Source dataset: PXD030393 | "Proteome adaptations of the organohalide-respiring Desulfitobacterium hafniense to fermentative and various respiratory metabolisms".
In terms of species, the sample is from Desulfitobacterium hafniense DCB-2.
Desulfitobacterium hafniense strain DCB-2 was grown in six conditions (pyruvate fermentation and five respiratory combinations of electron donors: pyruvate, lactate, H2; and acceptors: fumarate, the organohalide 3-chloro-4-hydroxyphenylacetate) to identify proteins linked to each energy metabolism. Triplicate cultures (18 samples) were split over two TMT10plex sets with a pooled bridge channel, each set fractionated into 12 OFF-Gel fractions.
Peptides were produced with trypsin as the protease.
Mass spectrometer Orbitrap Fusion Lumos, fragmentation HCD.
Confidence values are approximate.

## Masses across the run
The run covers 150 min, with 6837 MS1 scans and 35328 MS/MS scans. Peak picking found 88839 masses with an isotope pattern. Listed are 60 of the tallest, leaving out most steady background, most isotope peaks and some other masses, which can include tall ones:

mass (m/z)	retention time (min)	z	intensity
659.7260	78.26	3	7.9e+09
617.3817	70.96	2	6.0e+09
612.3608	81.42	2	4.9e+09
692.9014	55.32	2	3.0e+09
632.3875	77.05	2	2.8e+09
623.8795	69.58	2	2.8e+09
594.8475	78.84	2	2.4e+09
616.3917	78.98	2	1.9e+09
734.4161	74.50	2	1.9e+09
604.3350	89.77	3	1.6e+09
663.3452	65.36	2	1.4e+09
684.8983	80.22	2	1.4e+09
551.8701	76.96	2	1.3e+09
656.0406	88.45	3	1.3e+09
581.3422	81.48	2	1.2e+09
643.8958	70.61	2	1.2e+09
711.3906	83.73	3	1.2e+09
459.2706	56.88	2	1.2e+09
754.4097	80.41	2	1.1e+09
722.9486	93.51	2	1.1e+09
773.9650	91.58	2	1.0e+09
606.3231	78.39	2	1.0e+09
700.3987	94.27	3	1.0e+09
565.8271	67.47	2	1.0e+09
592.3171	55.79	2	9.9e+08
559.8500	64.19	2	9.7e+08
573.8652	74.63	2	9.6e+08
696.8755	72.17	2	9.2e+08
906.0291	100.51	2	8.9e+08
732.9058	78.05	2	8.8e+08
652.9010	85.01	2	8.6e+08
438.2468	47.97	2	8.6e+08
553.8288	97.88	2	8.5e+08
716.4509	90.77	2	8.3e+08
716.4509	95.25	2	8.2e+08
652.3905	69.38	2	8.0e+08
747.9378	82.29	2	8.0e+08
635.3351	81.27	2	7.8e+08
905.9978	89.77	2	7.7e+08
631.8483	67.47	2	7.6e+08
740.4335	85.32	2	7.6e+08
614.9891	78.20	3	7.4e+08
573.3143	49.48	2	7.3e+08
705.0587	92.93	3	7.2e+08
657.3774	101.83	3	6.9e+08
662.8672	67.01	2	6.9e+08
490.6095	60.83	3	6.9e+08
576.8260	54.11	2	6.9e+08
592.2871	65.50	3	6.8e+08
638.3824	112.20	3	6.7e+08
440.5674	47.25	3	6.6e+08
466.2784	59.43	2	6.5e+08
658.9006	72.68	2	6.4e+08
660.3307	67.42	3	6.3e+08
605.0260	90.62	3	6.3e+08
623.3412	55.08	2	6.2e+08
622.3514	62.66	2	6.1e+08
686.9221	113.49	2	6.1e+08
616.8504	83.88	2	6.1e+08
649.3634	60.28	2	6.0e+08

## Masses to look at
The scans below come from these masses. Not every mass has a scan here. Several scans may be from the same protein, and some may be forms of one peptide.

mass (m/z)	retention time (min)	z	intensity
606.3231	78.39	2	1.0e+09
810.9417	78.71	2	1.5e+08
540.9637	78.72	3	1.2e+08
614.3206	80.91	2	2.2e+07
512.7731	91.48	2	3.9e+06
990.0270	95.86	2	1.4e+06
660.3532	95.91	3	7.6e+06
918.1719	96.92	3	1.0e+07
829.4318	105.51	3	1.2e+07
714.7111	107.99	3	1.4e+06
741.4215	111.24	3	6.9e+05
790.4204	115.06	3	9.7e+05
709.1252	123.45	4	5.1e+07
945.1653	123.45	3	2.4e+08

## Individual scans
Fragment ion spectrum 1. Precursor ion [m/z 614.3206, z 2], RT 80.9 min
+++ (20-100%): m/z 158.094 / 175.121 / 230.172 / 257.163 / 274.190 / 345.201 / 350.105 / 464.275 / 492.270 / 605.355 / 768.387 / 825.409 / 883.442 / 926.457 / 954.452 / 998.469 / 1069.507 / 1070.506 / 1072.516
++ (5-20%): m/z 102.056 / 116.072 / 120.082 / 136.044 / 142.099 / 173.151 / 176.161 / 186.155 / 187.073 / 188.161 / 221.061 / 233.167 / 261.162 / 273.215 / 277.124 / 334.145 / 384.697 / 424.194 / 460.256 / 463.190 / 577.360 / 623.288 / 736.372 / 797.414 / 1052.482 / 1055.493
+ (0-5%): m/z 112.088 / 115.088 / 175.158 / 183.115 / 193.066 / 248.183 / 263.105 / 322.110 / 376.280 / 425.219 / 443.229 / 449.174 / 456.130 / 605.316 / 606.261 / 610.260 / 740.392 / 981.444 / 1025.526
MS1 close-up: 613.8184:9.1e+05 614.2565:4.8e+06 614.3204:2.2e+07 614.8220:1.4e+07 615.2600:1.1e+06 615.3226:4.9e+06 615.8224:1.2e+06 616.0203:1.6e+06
Putative peptide: (+229.16)-DFLM(+31.99)GEVR, fairly high, 90%
Protein: Pyruvate:ferredoxin oxidoreductase (Dhaf_0054, B8FY18)
Labelled peaks:
102.056: Imm-E
112.088: Imm-R-NH3
120.082: Imm-F
158.094: y1-NH3
175.121: y1
187.073: int(GE)
193.066: int(M(+31.99)G-CO)
221.061: int(M(+31.99)G)
230.172: tag ion
233.167: int(FL-CO)
257.163: y2-NH3
261.162: int(FL)
274.190: y2
277.124: int(LM(+31.99))
334.145: int(LM(+31.99)G)
345.201: b1
350.105: int(M(+31.99)GE)
424.194: int(FLM(+31.99))
443.229: y4-NH3
449.174: int(M(+31.99)GEV)
460.256: y4
463.190: int(LM(+31.99)GE)
464.275: a2
492.270: b2
577.360: a3
605.316: precursor-H2O 2+
605.355: b3
606.261: y5-NH3
623.288: y5
736.372: y6
740.392: a4
768.387: b4
797.414: a5
825.409: b5
883.442: y7
926.457: a6
954.452: b6

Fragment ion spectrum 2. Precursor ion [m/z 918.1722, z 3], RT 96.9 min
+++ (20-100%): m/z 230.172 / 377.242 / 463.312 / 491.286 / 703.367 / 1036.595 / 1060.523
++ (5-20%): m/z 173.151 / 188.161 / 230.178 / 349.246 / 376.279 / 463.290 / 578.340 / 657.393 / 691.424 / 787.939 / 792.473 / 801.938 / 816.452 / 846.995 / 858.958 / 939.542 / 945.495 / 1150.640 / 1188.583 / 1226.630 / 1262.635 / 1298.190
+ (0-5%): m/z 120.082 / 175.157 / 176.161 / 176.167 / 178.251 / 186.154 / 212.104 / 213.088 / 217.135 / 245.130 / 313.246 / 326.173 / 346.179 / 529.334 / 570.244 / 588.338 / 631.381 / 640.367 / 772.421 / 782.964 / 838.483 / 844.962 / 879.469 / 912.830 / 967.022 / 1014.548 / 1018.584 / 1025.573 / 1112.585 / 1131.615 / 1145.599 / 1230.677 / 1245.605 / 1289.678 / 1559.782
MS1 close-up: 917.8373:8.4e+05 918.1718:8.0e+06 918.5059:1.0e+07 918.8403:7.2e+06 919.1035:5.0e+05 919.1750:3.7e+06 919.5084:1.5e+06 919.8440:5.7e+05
Putative peptide: (+229.16)-FNPDLEDQGK(+229.16)NPFTLDSK(+229.16), high, 99%
Protein: Pyruvate:ferredoxin oxidoreductase (Dhaf_0054, B8FY18)
Labelled peaks:
120.082: Imm-F
212.104: int(NP)
213.088: int(PD)
217.135: int(PF-CO)
230.172: tag ion
245.130: int(PF)
326.173: int(PDL)
346.179: int(PFT)
349.246: a1
376.279: y1
377.242: b1
463.290: a2
463.312: y2
491.286: b2
529.334: int(GK(+229.16)N)
570.244: int(PDLED)
578.340: y3
588.338: b3
657.393: int(QGK(+229.16)N)
691.424: y4
703.367: b4
782.964: y10 2+
792.473: y5
801.938: b10 2+
816.452: b5
838.483: y11-NH3 2+
846.995: y11 2+
858.958: b11 2+
939.542: y6
945.495: b6
1018.584: y7-H2O
1025.573: y14 2+
1036.595: y7
1060.523: b7
1131.615: y16 2+
1145.599: b16 2+
1150.640: y8
1188.583: b8
1245.605: b9

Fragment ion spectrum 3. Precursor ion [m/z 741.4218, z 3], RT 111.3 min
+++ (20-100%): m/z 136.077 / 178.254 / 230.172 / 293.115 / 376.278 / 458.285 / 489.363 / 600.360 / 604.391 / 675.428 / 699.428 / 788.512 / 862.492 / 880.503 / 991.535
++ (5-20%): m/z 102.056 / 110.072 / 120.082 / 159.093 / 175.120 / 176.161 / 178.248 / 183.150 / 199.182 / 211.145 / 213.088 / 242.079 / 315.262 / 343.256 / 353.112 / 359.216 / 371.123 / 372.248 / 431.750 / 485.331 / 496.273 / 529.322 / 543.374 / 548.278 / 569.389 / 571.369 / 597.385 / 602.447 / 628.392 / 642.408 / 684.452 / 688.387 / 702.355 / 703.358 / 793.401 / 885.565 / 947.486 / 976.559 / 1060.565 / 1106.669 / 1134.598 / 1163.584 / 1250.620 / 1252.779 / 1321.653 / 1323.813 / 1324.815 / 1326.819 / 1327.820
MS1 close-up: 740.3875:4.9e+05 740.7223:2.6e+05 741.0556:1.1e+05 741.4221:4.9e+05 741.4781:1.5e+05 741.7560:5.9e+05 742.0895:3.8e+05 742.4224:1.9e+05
Putative peptide: (+229.16)-AALDVYEGDSALIADIK(+229.16), high, 99%
Protein: Pyruvate:ferredoxin oxidoreductase (Dhaf_0054, B8FY18)
Labelled peaks:
102.056: Imm-E
136.077: Imm-Y
230.172: tag ion
293.115: int(YE)
372.248: b2
376.278: y1
485.331: b3
489.363: y2
600.360: b4
604.391: y3
675.428: y4
699.428: b5
788.512: y5
862.492: b6
991.535: b7
1163.584: b9
1250.620: b10
1321.653: b11

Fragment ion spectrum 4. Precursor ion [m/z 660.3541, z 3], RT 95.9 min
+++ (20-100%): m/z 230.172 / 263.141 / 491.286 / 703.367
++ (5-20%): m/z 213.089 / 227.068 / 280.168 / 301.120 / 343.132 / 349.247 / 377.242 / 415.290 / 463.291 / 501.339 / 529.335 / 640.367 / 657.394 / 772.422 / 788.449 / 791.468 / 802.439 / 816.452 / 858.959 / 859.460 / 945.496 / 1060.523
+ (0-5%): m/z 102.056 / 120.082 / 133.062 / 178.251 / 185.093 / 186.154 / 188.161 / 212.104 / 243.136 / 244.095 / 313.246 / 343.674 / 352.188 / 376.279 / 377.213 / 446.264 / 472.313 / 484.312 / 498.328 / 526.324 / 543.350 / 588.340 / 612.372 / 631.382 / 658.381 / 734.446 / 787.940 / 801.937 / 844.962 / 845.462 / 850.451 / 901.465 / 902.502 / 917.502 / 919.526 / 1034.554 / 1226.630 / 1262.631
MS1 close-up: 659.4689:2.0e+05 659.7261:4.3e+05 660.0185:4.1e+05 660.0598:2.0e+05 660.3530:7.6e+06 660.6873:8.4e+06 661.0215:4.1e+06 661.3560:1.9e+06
Compared with scan 2, this peptide measures about 773.45 Da lighter. The peaks in common include that scan's b2, b3, b4, b5, b6, b7, b10 2+ and b11 2+. Moved by the same mass: scan 2's y7 to 263.141 (y2 here).
Putative peptide: (+229.16)-FNPDLEDQGK(+229.16)NPF, high, 99%
Protein: Pyruvate:ferredoxin oxidoreductase (Dhaf_0054, B8FY18)
Labelled peaks:
102.056: Imm-E
120.082: Imm-F
185.093: int(PD-CO)
212.104: int(NP)
213.089: int(PD)
230.172: tag ion
243.136: int(LE)
244.095: int(DQ)
263.141: y2
349.247: a1
377.242: b1
415.290: int(GK(+229.16))
463.291: a2
472.313: int(K(+229.16)N)
491.286: b2
529.335: int(GK(+229.16)N)
543.350: int(QGK(+229.16))
588.340: b3
657.394: int(QGK(+229.16)N)
658.381: int(DQGK(+229.16))
703.367: b4
734.446: y4
791.468: y5
801.937: b10 2+
802.439: b10 2+ M+1
816.452: b5
850.451: b11-NH3 2+
858.959: b11 2+
859.460: b11 2+ M+1
902.502: y6-NH3
917.502: a6
919.526: y6
945.496: b6
1034.554: y7
1060.523: b7

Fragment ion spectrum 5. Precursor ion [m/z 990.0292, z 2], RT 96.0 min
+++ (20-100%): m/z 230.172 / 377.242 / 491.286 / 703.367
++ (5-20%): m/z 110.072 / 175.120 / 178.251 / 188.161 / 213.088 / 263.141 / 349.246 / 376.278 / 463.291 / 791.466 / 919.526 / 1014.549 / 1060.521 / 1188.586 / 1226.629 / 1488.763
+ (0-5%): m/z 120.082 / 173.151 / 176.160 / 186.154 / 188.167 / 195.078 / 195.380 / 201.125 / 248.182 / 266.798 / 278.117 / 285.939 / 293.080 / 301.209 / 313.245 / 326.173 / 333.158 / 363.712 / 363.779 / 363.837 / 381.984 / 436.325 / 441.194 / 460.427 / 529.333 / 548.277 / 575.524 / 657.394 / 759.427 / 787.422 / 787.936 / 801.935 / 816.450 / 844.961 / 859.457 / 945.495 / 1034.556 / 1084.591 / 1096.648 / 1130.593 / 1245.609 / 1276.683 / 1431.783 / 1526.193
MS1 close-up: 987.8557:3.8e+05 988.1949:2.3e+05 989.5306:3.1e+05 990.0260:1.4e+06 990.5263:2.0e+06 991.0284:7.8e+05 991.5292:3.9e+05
The same neutral mass as scan 4, at another charge and at about the same time. Shared peaks include scan 4's b5, b6, b7, b10 2+, y2, y5, y6 and y7.
Putative peptide: (+229.16)-FNPDLEDQGK(+229.16)NPF, high, 99%
Protein: Pyruvate:ferredoxin oxidoreductase (Dhaf_0054, B8FY18)
Labelled peaks:
120.082: Imm-F
230.172: tag ion
263.141: y2
326.173: int(PDL)
349.246: a1
377.242: b1
463.291: a2
491.286: b2
529.333: int(GK(+229.16)N)
657.394: int(QGK(+229.16)N)
703.367: b4
791.466: y5
801.935: b10 2+
816.450: b5
919.526: y6
945.495: b6
1034.556: y7
1060.521: b7
1188.586: b8
1245.609: b9
1276.683: y9
1488.763: y11

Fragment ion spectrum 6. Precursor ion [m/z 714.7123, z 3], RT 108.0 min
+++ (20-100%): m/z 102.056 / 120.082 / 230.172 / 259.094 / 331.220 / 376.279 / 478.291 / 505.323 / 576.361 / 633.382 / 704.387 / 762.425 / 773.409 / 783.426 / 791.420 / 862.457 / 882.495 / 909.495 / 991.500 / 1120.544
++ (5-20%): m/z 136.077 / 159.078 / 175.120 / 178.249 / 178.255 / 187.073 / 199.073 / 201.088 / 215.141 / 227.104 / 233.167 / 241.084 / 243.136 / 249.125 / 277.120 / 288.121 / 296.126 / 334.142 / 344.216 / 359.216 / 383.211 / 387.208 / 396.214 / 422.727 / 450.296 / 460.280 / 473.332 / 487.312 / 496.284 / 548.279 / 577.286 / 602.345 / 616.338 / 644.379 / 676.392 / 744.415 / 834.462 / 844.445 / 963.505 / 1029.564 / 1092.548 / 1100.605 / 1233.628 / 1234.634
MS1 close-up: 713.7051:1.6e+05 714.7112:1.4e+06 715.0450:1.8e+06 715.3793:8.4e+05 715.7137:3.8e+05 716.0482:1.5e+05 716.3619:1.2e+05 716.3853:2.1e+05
Putative peptide: (+229.16)-TFPESAEELFEGAEK(+229.16), high, 99%
Protein: Pyruvate:ferredoxin oxidoreductase (Dhaf_0054, B8FY18)
Labelled peaks:
102.056: Imm-E
120.082: Imm-F
159.078: int(SA)
187.073: int(EG)
201.088: int(AE)
215.141: int(EL-CO)
227.104: int(PE)
230.172: tag ion
241.084: int(EE-H2O)
243.136: int(EL)
249.125: int(FE-CO)
259.094: int(EE)
277.120: int(FE)
288.121: int(ESA)
331.220: b1
334.142: int(FEG)
376.279: y1
450.296: a2
460.280: b2-H2O
478.291: b2
487.312: y2-H2O
505.323: y2
576.361: y3
633.382: y4
676.392: a4
704.387: b4
744.415: y5-H2O
762.425: y5
773.409: b5-H2O
791.420: b5
834.462: a6
844.445: b6-H2O
862.457: b6
909.495: y6
963.505: a7
991.500: b7
1092.548: a8
1120.544: b8
1233.628: b9
1234.634: b9 M+1

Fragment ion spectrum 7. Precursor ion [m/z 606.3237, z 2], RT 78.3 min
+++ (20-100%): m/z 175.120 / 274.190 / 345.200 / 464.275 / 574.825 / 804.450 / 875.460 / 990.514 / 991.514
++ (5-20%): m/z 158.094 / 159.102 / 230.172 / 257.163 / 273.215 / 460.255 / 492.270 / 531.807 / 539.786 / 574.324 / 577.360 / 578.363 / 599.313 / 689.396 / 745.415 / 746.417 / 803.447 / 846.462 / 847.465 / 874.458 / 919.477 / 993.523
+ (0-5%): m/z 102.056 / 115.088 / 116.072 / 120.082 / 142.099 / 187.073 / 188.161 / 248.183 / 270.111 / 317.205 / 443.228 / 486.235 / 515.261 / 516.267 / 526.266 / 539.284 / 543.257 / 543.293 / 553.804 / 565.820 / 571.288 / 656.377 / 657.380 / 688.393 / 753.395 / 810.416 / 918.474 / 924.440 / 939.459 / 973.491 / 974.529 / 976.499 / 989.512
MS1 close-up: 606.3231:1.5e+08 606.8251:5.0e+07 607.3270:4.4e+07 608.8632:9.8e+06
Against scan 1, the neutral mass is about 15.99 Da lighter. The peaks in common include that scan's b1, b2, y1, y2 and y4.
Putative peptide: (+229.16)-DFLM(+15.99)GEVR, high, 99%
Protein: Pyruvate:ferredoxin oxidoreductase (Dhaf_0054, B8FY18)
Labelled peaks:
102.056: Imm-E
120.082: Imm-F
158.094: y1-NH3
175.120: y1
230.172: tag ion
257.163: y2-NH3
274.190: y2
317.205: a1
345.200: b1
443.228: y4-NH3
460.255: y4
464.275: a2
492.270: b2
543.293: y5-CH4SO
574.324: precursor-CH4SO 2+
577.360: a3
656.377: y6-CH4SO
688.393: b4-CH4SO
745.415: b5-CH4SO
803.447: y7-CH4SO
874.458: b6-CH4SO

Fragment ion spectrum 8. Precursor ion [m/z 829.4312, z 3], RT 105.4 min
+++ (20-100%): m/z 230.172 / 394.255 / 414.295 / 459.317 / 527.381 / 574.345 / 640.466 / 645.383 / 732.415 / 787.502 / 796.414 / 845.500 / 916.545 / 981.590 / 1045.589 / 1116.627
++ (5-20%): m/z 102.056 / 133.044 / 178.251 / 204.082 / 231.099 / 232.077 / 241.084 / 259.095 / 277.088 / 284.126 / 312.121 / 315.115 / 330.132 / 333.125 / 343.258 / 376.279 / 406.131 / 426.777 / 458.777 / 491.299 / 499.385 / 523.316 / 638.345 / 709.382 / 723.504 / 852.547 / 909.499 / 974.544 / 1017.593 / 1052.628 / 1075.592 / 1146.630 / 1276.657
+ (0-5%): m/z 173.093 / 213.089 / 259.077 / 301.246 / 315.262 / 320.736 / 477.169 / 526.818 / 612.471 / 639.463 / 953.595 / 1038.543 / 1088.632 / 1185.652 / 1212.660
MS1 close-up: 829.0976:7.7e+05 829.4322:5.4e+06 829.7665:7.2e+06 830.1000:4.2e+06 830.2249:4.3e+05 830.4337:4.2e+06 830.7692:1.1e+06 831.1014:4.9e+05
Putative peptide: (+229.16)-LALLM(+15.99)EEAC(+57.02)ATEISADM(+15.99)K(+229.16), high, 99%
Protein: Pyruvate:ferredoxin oxidoreductase (Dhaf_0054, B8FY18)
Labelled peaks:
102.056: Imm-E
133.044: Imm-C(cam)
173.093: int(AT)
204.082: int(AC(+57.02)-CO)
213.089: int(TE-H2O)
230.172: tag ion
231.099: int(TE)
232.077: int(AC(+57.02))
241.084: int(EE-H2O)
259.077: int(M(+15.99)E-H2O)
259.095: int(EE)
277.088: int(M(+15.99)E)
312.121: int(EEA-H2O)
315.115: int(C(+57.02)AT-H2O)
315.262: a1
330.132: int(EEA)
333.125: int(C(+57.02)AT)
343.258: b1
376.279: y1
406.131: int(M(+15.99)EE)
414.295: b2
459.317: y2-CH4SO
477.169: int(M(+15.99)EEA)
499.385: a3
523.316: y2
527.381: b3
574.345: y3-CH4SO
612.471: a4
638.345: y3
640.466: b4
645.383: y4-CH4SO
709.382: y4
723.504: b5-CH4SO
732.415: y5-CH4SO
787.502: b5
796.414: y5
845.500: y6-CH4SO
852.547: b6-CH4SO
909.499: y6
916.545: b6
974.544: y7-CH4SO
981.590: b7-CH4SO
1017.593: a7
1038.543: y7
1045.589: b7
1052.628: b8-CH4SO
1075.592: y8-CH4SO
1088.632: a8
1116.627: b8
1146.630: y9-CH4SO
1212.660: b9-CH4SO
1276.657: b9

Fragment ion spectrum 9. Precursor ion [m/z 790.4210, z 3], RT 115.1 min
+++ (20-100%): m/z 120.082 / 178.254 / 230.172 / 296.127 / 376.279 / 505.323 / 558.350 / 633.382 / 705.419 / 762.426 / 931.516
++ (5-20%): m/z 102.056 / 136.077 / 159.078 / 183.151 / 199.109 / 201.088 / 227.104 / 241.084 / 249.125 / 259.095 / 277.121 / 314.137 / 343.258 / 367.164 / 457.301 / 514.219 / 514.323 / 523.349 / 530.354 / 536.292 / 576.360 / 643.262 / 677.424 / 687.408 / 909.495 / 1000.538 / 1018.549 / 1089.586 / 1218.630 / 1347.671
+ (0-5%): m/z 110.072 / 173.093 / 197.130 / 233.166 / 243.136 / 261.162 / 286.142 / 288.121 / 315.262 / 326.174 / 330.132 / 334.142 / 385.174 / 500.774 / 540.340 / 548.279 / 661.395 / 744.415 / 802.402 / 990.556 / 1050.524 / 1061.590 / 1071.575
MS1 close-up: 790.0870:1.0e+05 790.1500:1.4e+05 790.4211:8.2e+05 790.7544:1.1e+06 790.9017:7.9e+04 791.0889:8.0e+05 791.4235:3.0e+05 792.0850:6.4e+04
Relative to scan 6, the neutral mass is about 227.13 Da heavier. Shared peaks include that scan's y1, y2, y3, y4, y5 and y6. Shifted by that mass: scan 6's b1 to 558.350 (b3 here), b2 to 705.419 (b4 here), b4 to 931.516 (b6 here), b5 to 1018.549 (b7 here), b6 to 1089.586 (b8 here).
Putative peptide: (+229.16)-INTFPESAEELFEGAEK(+229.16), high, 99%
Protein: Pyruvate:ferredoxin oxidoreductase (Dhaf_0054, B8FY18)
Labelled peaks:
102.056: Imm-E
120.082: Imm-F
159.078: int(SA)
173.093: int(AE-CO)
199.109: int(PE-CO)
201.088: int(AE)
227.104: int(PE)
230.172: tag ion
233.166: int(LF-CO)
241.084: int(EE-H2O)
243.136: int(EL)
249.125: int(TF)
259.095: int(EE)
261.162: int(LF)
277.121: int(FE)
288.121: int(ESA)
296.127: int(PES-H2O)
314.137: int(PES)
315.262: a1
330.132: int(AEE)
334.142: int(FEG)
343.258: b1
376.279: y1
385.174: int(PESA)
457.301: b2
505.323: y2
514.219: int(PESAE)
530.354: a3
540.340: b3-H2O
558.350: b3
576.360: y3
633.382: y4
643.262: int(PESAEE)
677.424: a4
687.408: b4-H2O
705.419: b4
744.415: y5-H2O
762.426: y5
909.495: y6
931.516: b6
990.556: a7
1000.538: b7-H2O
1018.549: b7
1061.590: a8
1071.575: b8-H2O
1089.586: b8
1218.630: b9
1347.671: b10

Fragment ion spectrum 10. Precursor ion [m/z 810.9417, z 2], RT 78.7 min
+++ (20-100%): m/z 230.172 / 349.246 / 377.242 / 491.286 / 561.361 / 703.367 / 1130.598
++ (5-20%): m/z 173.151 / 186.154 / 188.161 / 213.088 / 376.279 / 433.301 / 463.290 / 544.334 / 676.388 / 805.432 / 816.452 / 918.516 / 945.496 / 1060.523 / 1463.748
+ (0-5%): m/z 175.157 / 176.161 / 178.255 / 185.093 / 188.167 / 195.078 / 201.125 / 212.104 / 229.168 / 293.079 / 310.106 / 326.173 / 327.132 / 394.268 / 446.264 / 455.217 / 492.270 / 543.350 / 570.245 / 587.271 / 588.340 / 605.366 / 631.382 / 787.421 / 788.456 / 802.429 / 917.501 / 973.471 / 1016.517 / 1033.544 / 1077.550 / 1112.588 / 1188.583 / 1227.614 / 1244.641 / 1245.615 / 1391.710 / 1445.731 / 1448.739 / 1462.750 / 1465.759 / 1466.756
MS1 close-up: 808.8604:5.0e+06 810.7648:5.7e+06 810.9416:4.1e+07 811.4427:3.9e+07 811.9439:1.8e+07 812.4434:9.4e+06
Compared with scan 4, the neutral mass is about 358.17 Da lighter. The peaks in common include scan 4's b1, b2, b3, b4, b5, b6 and b7. Moved by the same mass: that scan's y4 to 376.279 (y1 here), y5 to 433.301 (y2 here), y6 to 561.361 (y3 here), y7 to 676.388 (y4 here).
Putative peptide: (+229.16)-FNPDLEDQGK(+229.16), high, 99%
Protein: Pyruvate:ferredoxin oxidoreductase (Dhaf_0054, B8FY18)
Labelled peaks:
185.093: int(PD-CO)
212.104: int(NP)
213.088: int(PD)
230.172: tag ion
326.173: int(PDL)
327.132: int(NPD)
349.246: a1
376.279: y1
377.242: b1
433.301: y2
455.217: int(PDLE)
463.290: a2
491.286: b2
543.350: y3-H2O
544.334: y3-NH3
561.361: y3
570.245: int(PDLED)
588.340: b3
676.388: y4
703.367: b4
787.421: y5-H2O
788.456: a5
802.429: precursor-NH3 2+
805.432: y5
816.452: b5
917.501: a6
918.516: y6
945.496: b6
1016.517: y7-NH3
1033.544: y7
1060.523: b7
1112.588: y8-H2O
1130.598: y8
1188.583: b8
1227.614: y9-NH3
1244.641: y9
1245.615: b9

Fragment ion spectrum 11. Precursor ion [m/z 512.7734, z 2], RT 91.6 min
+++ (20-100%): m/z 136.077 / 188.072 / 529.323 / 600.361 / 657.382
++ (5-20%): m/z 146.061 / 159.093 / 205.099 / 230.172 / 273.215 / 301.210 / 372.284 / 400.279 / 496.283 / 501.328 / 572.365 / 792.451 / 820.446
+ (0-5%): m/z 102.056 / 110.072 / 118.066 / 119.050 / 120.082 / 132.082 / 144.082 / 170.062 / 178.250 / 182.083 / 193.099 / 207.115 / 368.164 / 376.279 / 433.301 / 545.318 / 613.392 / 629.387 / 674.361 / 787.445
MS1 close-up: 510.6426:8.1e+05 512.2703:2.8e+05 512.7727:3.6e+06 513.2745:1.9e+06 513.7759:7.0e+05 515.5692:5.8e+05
Putative peptide: (+229.16)-AVEAGYW, high, 99%
Protein: Pyruvate:ferredoxin oxidoreductase (Dhaf_0054, B8FY18)
Labelled peaks:
102.056: Imm-E
136.077: Imm-Y
159.093: Imm-W
205.099: y1
230.172: tag ion
273.215: a1
301.210: b1
368.164: y2
372.284: a2
400.279: b2
501.328: a3
529.323: b3
572.365: a4
600.361: b4
629.387: a5
657.382: b5
792.451: a6
820.446: b6

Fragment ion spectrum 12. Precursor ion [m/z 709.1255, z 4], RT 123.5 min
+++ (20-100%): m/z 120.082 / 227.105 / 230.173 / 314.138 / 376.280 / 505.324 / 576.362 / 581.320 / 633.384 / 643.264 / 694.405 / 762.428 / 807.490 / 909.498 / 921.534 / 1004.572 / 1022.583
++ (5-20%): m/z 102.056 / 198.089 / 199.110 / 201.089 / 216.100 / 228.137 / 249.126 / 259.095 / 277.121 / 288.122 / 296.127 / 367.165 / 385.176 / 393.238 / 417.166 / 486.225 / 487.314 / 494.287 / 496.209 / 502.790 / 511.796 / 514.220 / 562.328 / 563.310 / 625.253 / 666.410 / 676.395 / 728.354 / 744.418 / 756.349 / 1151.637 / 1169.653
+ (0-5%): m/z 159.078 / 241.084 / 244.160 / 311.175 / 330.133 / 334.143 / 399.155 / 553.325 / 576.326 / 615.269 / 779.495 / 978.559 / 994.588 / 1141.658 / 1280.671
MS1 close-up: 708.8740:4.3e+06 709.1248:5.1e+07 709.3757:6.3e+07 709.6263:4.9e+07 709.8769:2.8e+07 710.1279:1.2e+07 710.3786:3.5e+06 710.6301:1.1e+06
Relative to scan 9, the neutral mass is about 464.23 Da heavier. Recurring here: that scan's y1, y2, y3, y4, y5 and y6. Shifted by that mass: scan 9's b1 to 807.490 (b5 here), b2 to 921.534 (b6 here), b3 to 1022.583 (b7 here), b4 to 1169.653 (b8 here).
Putative peptide: (+229.16)-YTSLINTFPESAEELFEGAEK(+229.16), high, 99%
Protein: Pyruvate:ferredoxin oxidoreductase (Dhaf_0054, B8FY18)
Labelled peaks:
102.056: Imm-E
120.082: Imm-F
159.078: int(SA)
198.089: int(NT-H2O)
199.110: int(PE-CO)
201.089: int(AE)
216.100: int(NT)
227.105: int(PE)
228.137: int(IN)
230.173: tag ion
241.084: int(EE-H2O)
244.160: y2-H2O 2+
249.126: int(TF)
259.095: int(EE)
277.121: int(FE)
288.122: int(ESA)
296.127: int(PES-H2O)
314.138: int(PES)
330.133: int(AEE)
334.143: int(FEG)
376.280: y1
385.176: int(PESA)
393.238: b1
417.166: int(ESAE)
487.314: y2-H2O
494.287: b2
502.790: y7-H2O 2+
505.324: y2
511.796: y7 2+
514.220: int(PESAE)
553.325: a3
563.310: b3-H2O
576.362: y3
581.320: b3
633.384: y4
643.264: int(PESAEE)
666.410: a4
676.395: b4-H2O
694.405: b4
744.418: y5-H2O
762.428: y5
779.495: a5
807.490: b5
909.498: y6
921.534: b6
994.588: a7
1004.572: b7-H2O
1022.583: b7
1141.658: a8
1151.637: y8
1169.653: b8
1280.671: y9

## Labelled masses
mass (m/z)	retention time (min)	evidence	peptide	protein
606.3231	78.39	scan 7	(+229.16)-DFLM(+15.99)GEVR	Pyruvate:ferredoxin oxidoreductase (B8FY18)
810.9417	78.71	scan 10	(+229.16)-FNPDLEDQGK(+229.16)	Pyruvate:ferredoxin oxidoreductase (B8FY18)
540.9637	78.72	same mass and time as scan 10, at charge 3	(+229.16)-FNPDLEDQGK(+229.16)	Pyruvate:ferredoxin oxidoreductase (B8FY18)
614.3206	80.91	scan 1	(+229.16)-DFLM(+31.99)GEVR	Pyruvate:ferredoxin oxidoreductase (B8FY18)
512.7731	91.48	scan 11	(+229.16)-AVEAGYW	Pyruvate:ferredoxin oxidoreductase (B8FY18)
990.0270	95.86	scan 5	(+229.16)-FNPDLEDQGK(+229.16)NPF	Pyruvate:ferredoxin oxidoreductase (B8FY18)
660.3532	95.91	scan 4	(+229.16)-FNPDLEDQGK(+229.16)NPF	Pyruvate:ferredoxin oxidoreductase (B8FY18)
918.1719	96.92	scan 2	(+229.16)-FNPDLEDQGK(+229.16)NPFTLDSK(+229.16)	Pyruvate:ferredoxin oxidoreductase (B8FY18)
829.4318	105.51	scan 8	(+229.16)-LALLM(+15.99)EEAC(+57.02)ATEISADM(+15.99)K(+229.16)	Pyruvate:ferredoxin oxidoreductase (B8FY18)
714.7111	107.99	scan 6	(+229.16)-TFPESAEELFEGAEK(+229.16)	Pyruvate:ferredoxin oxidoreductase (B8FY18)
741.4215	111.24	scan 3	(+229.16)-AALDVYEGDSALIADIK(+229.16)	Pyruvate:ferredoxin oxidoreductase (B8FY18)
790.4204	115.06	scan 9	(+229.16)-INTFPESAEELFEGAEK(+229.16)	Pyruvate:ferredoxin oxidoreductase (B8FY18)
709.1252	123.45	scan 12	(+229.16)-YTSLINTFPESAEELFEGAEK(+229.16)	Pyruvate:ferredoxin oxidoreductase (B8FY18)
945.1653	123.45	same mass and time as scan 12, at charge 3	(+229.16)-YTSLINTFPESAEELFEGAEK(+229.16)	Pyruvate:ferredoxin oxidoreductase (B8FY18)

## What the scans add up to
- Scans 1, 2, 3, 4, 5, 6, 7, 8, 9, 10, 11 and 12: 10 peptides of Pyruvate:ferredoxin oxidoreductase (Dhaf_0054, B8FY18). These scans cover residues 892-909, 934-950, 1094-1100, 1105-1122 and 1130-1158 of its 1176 residues.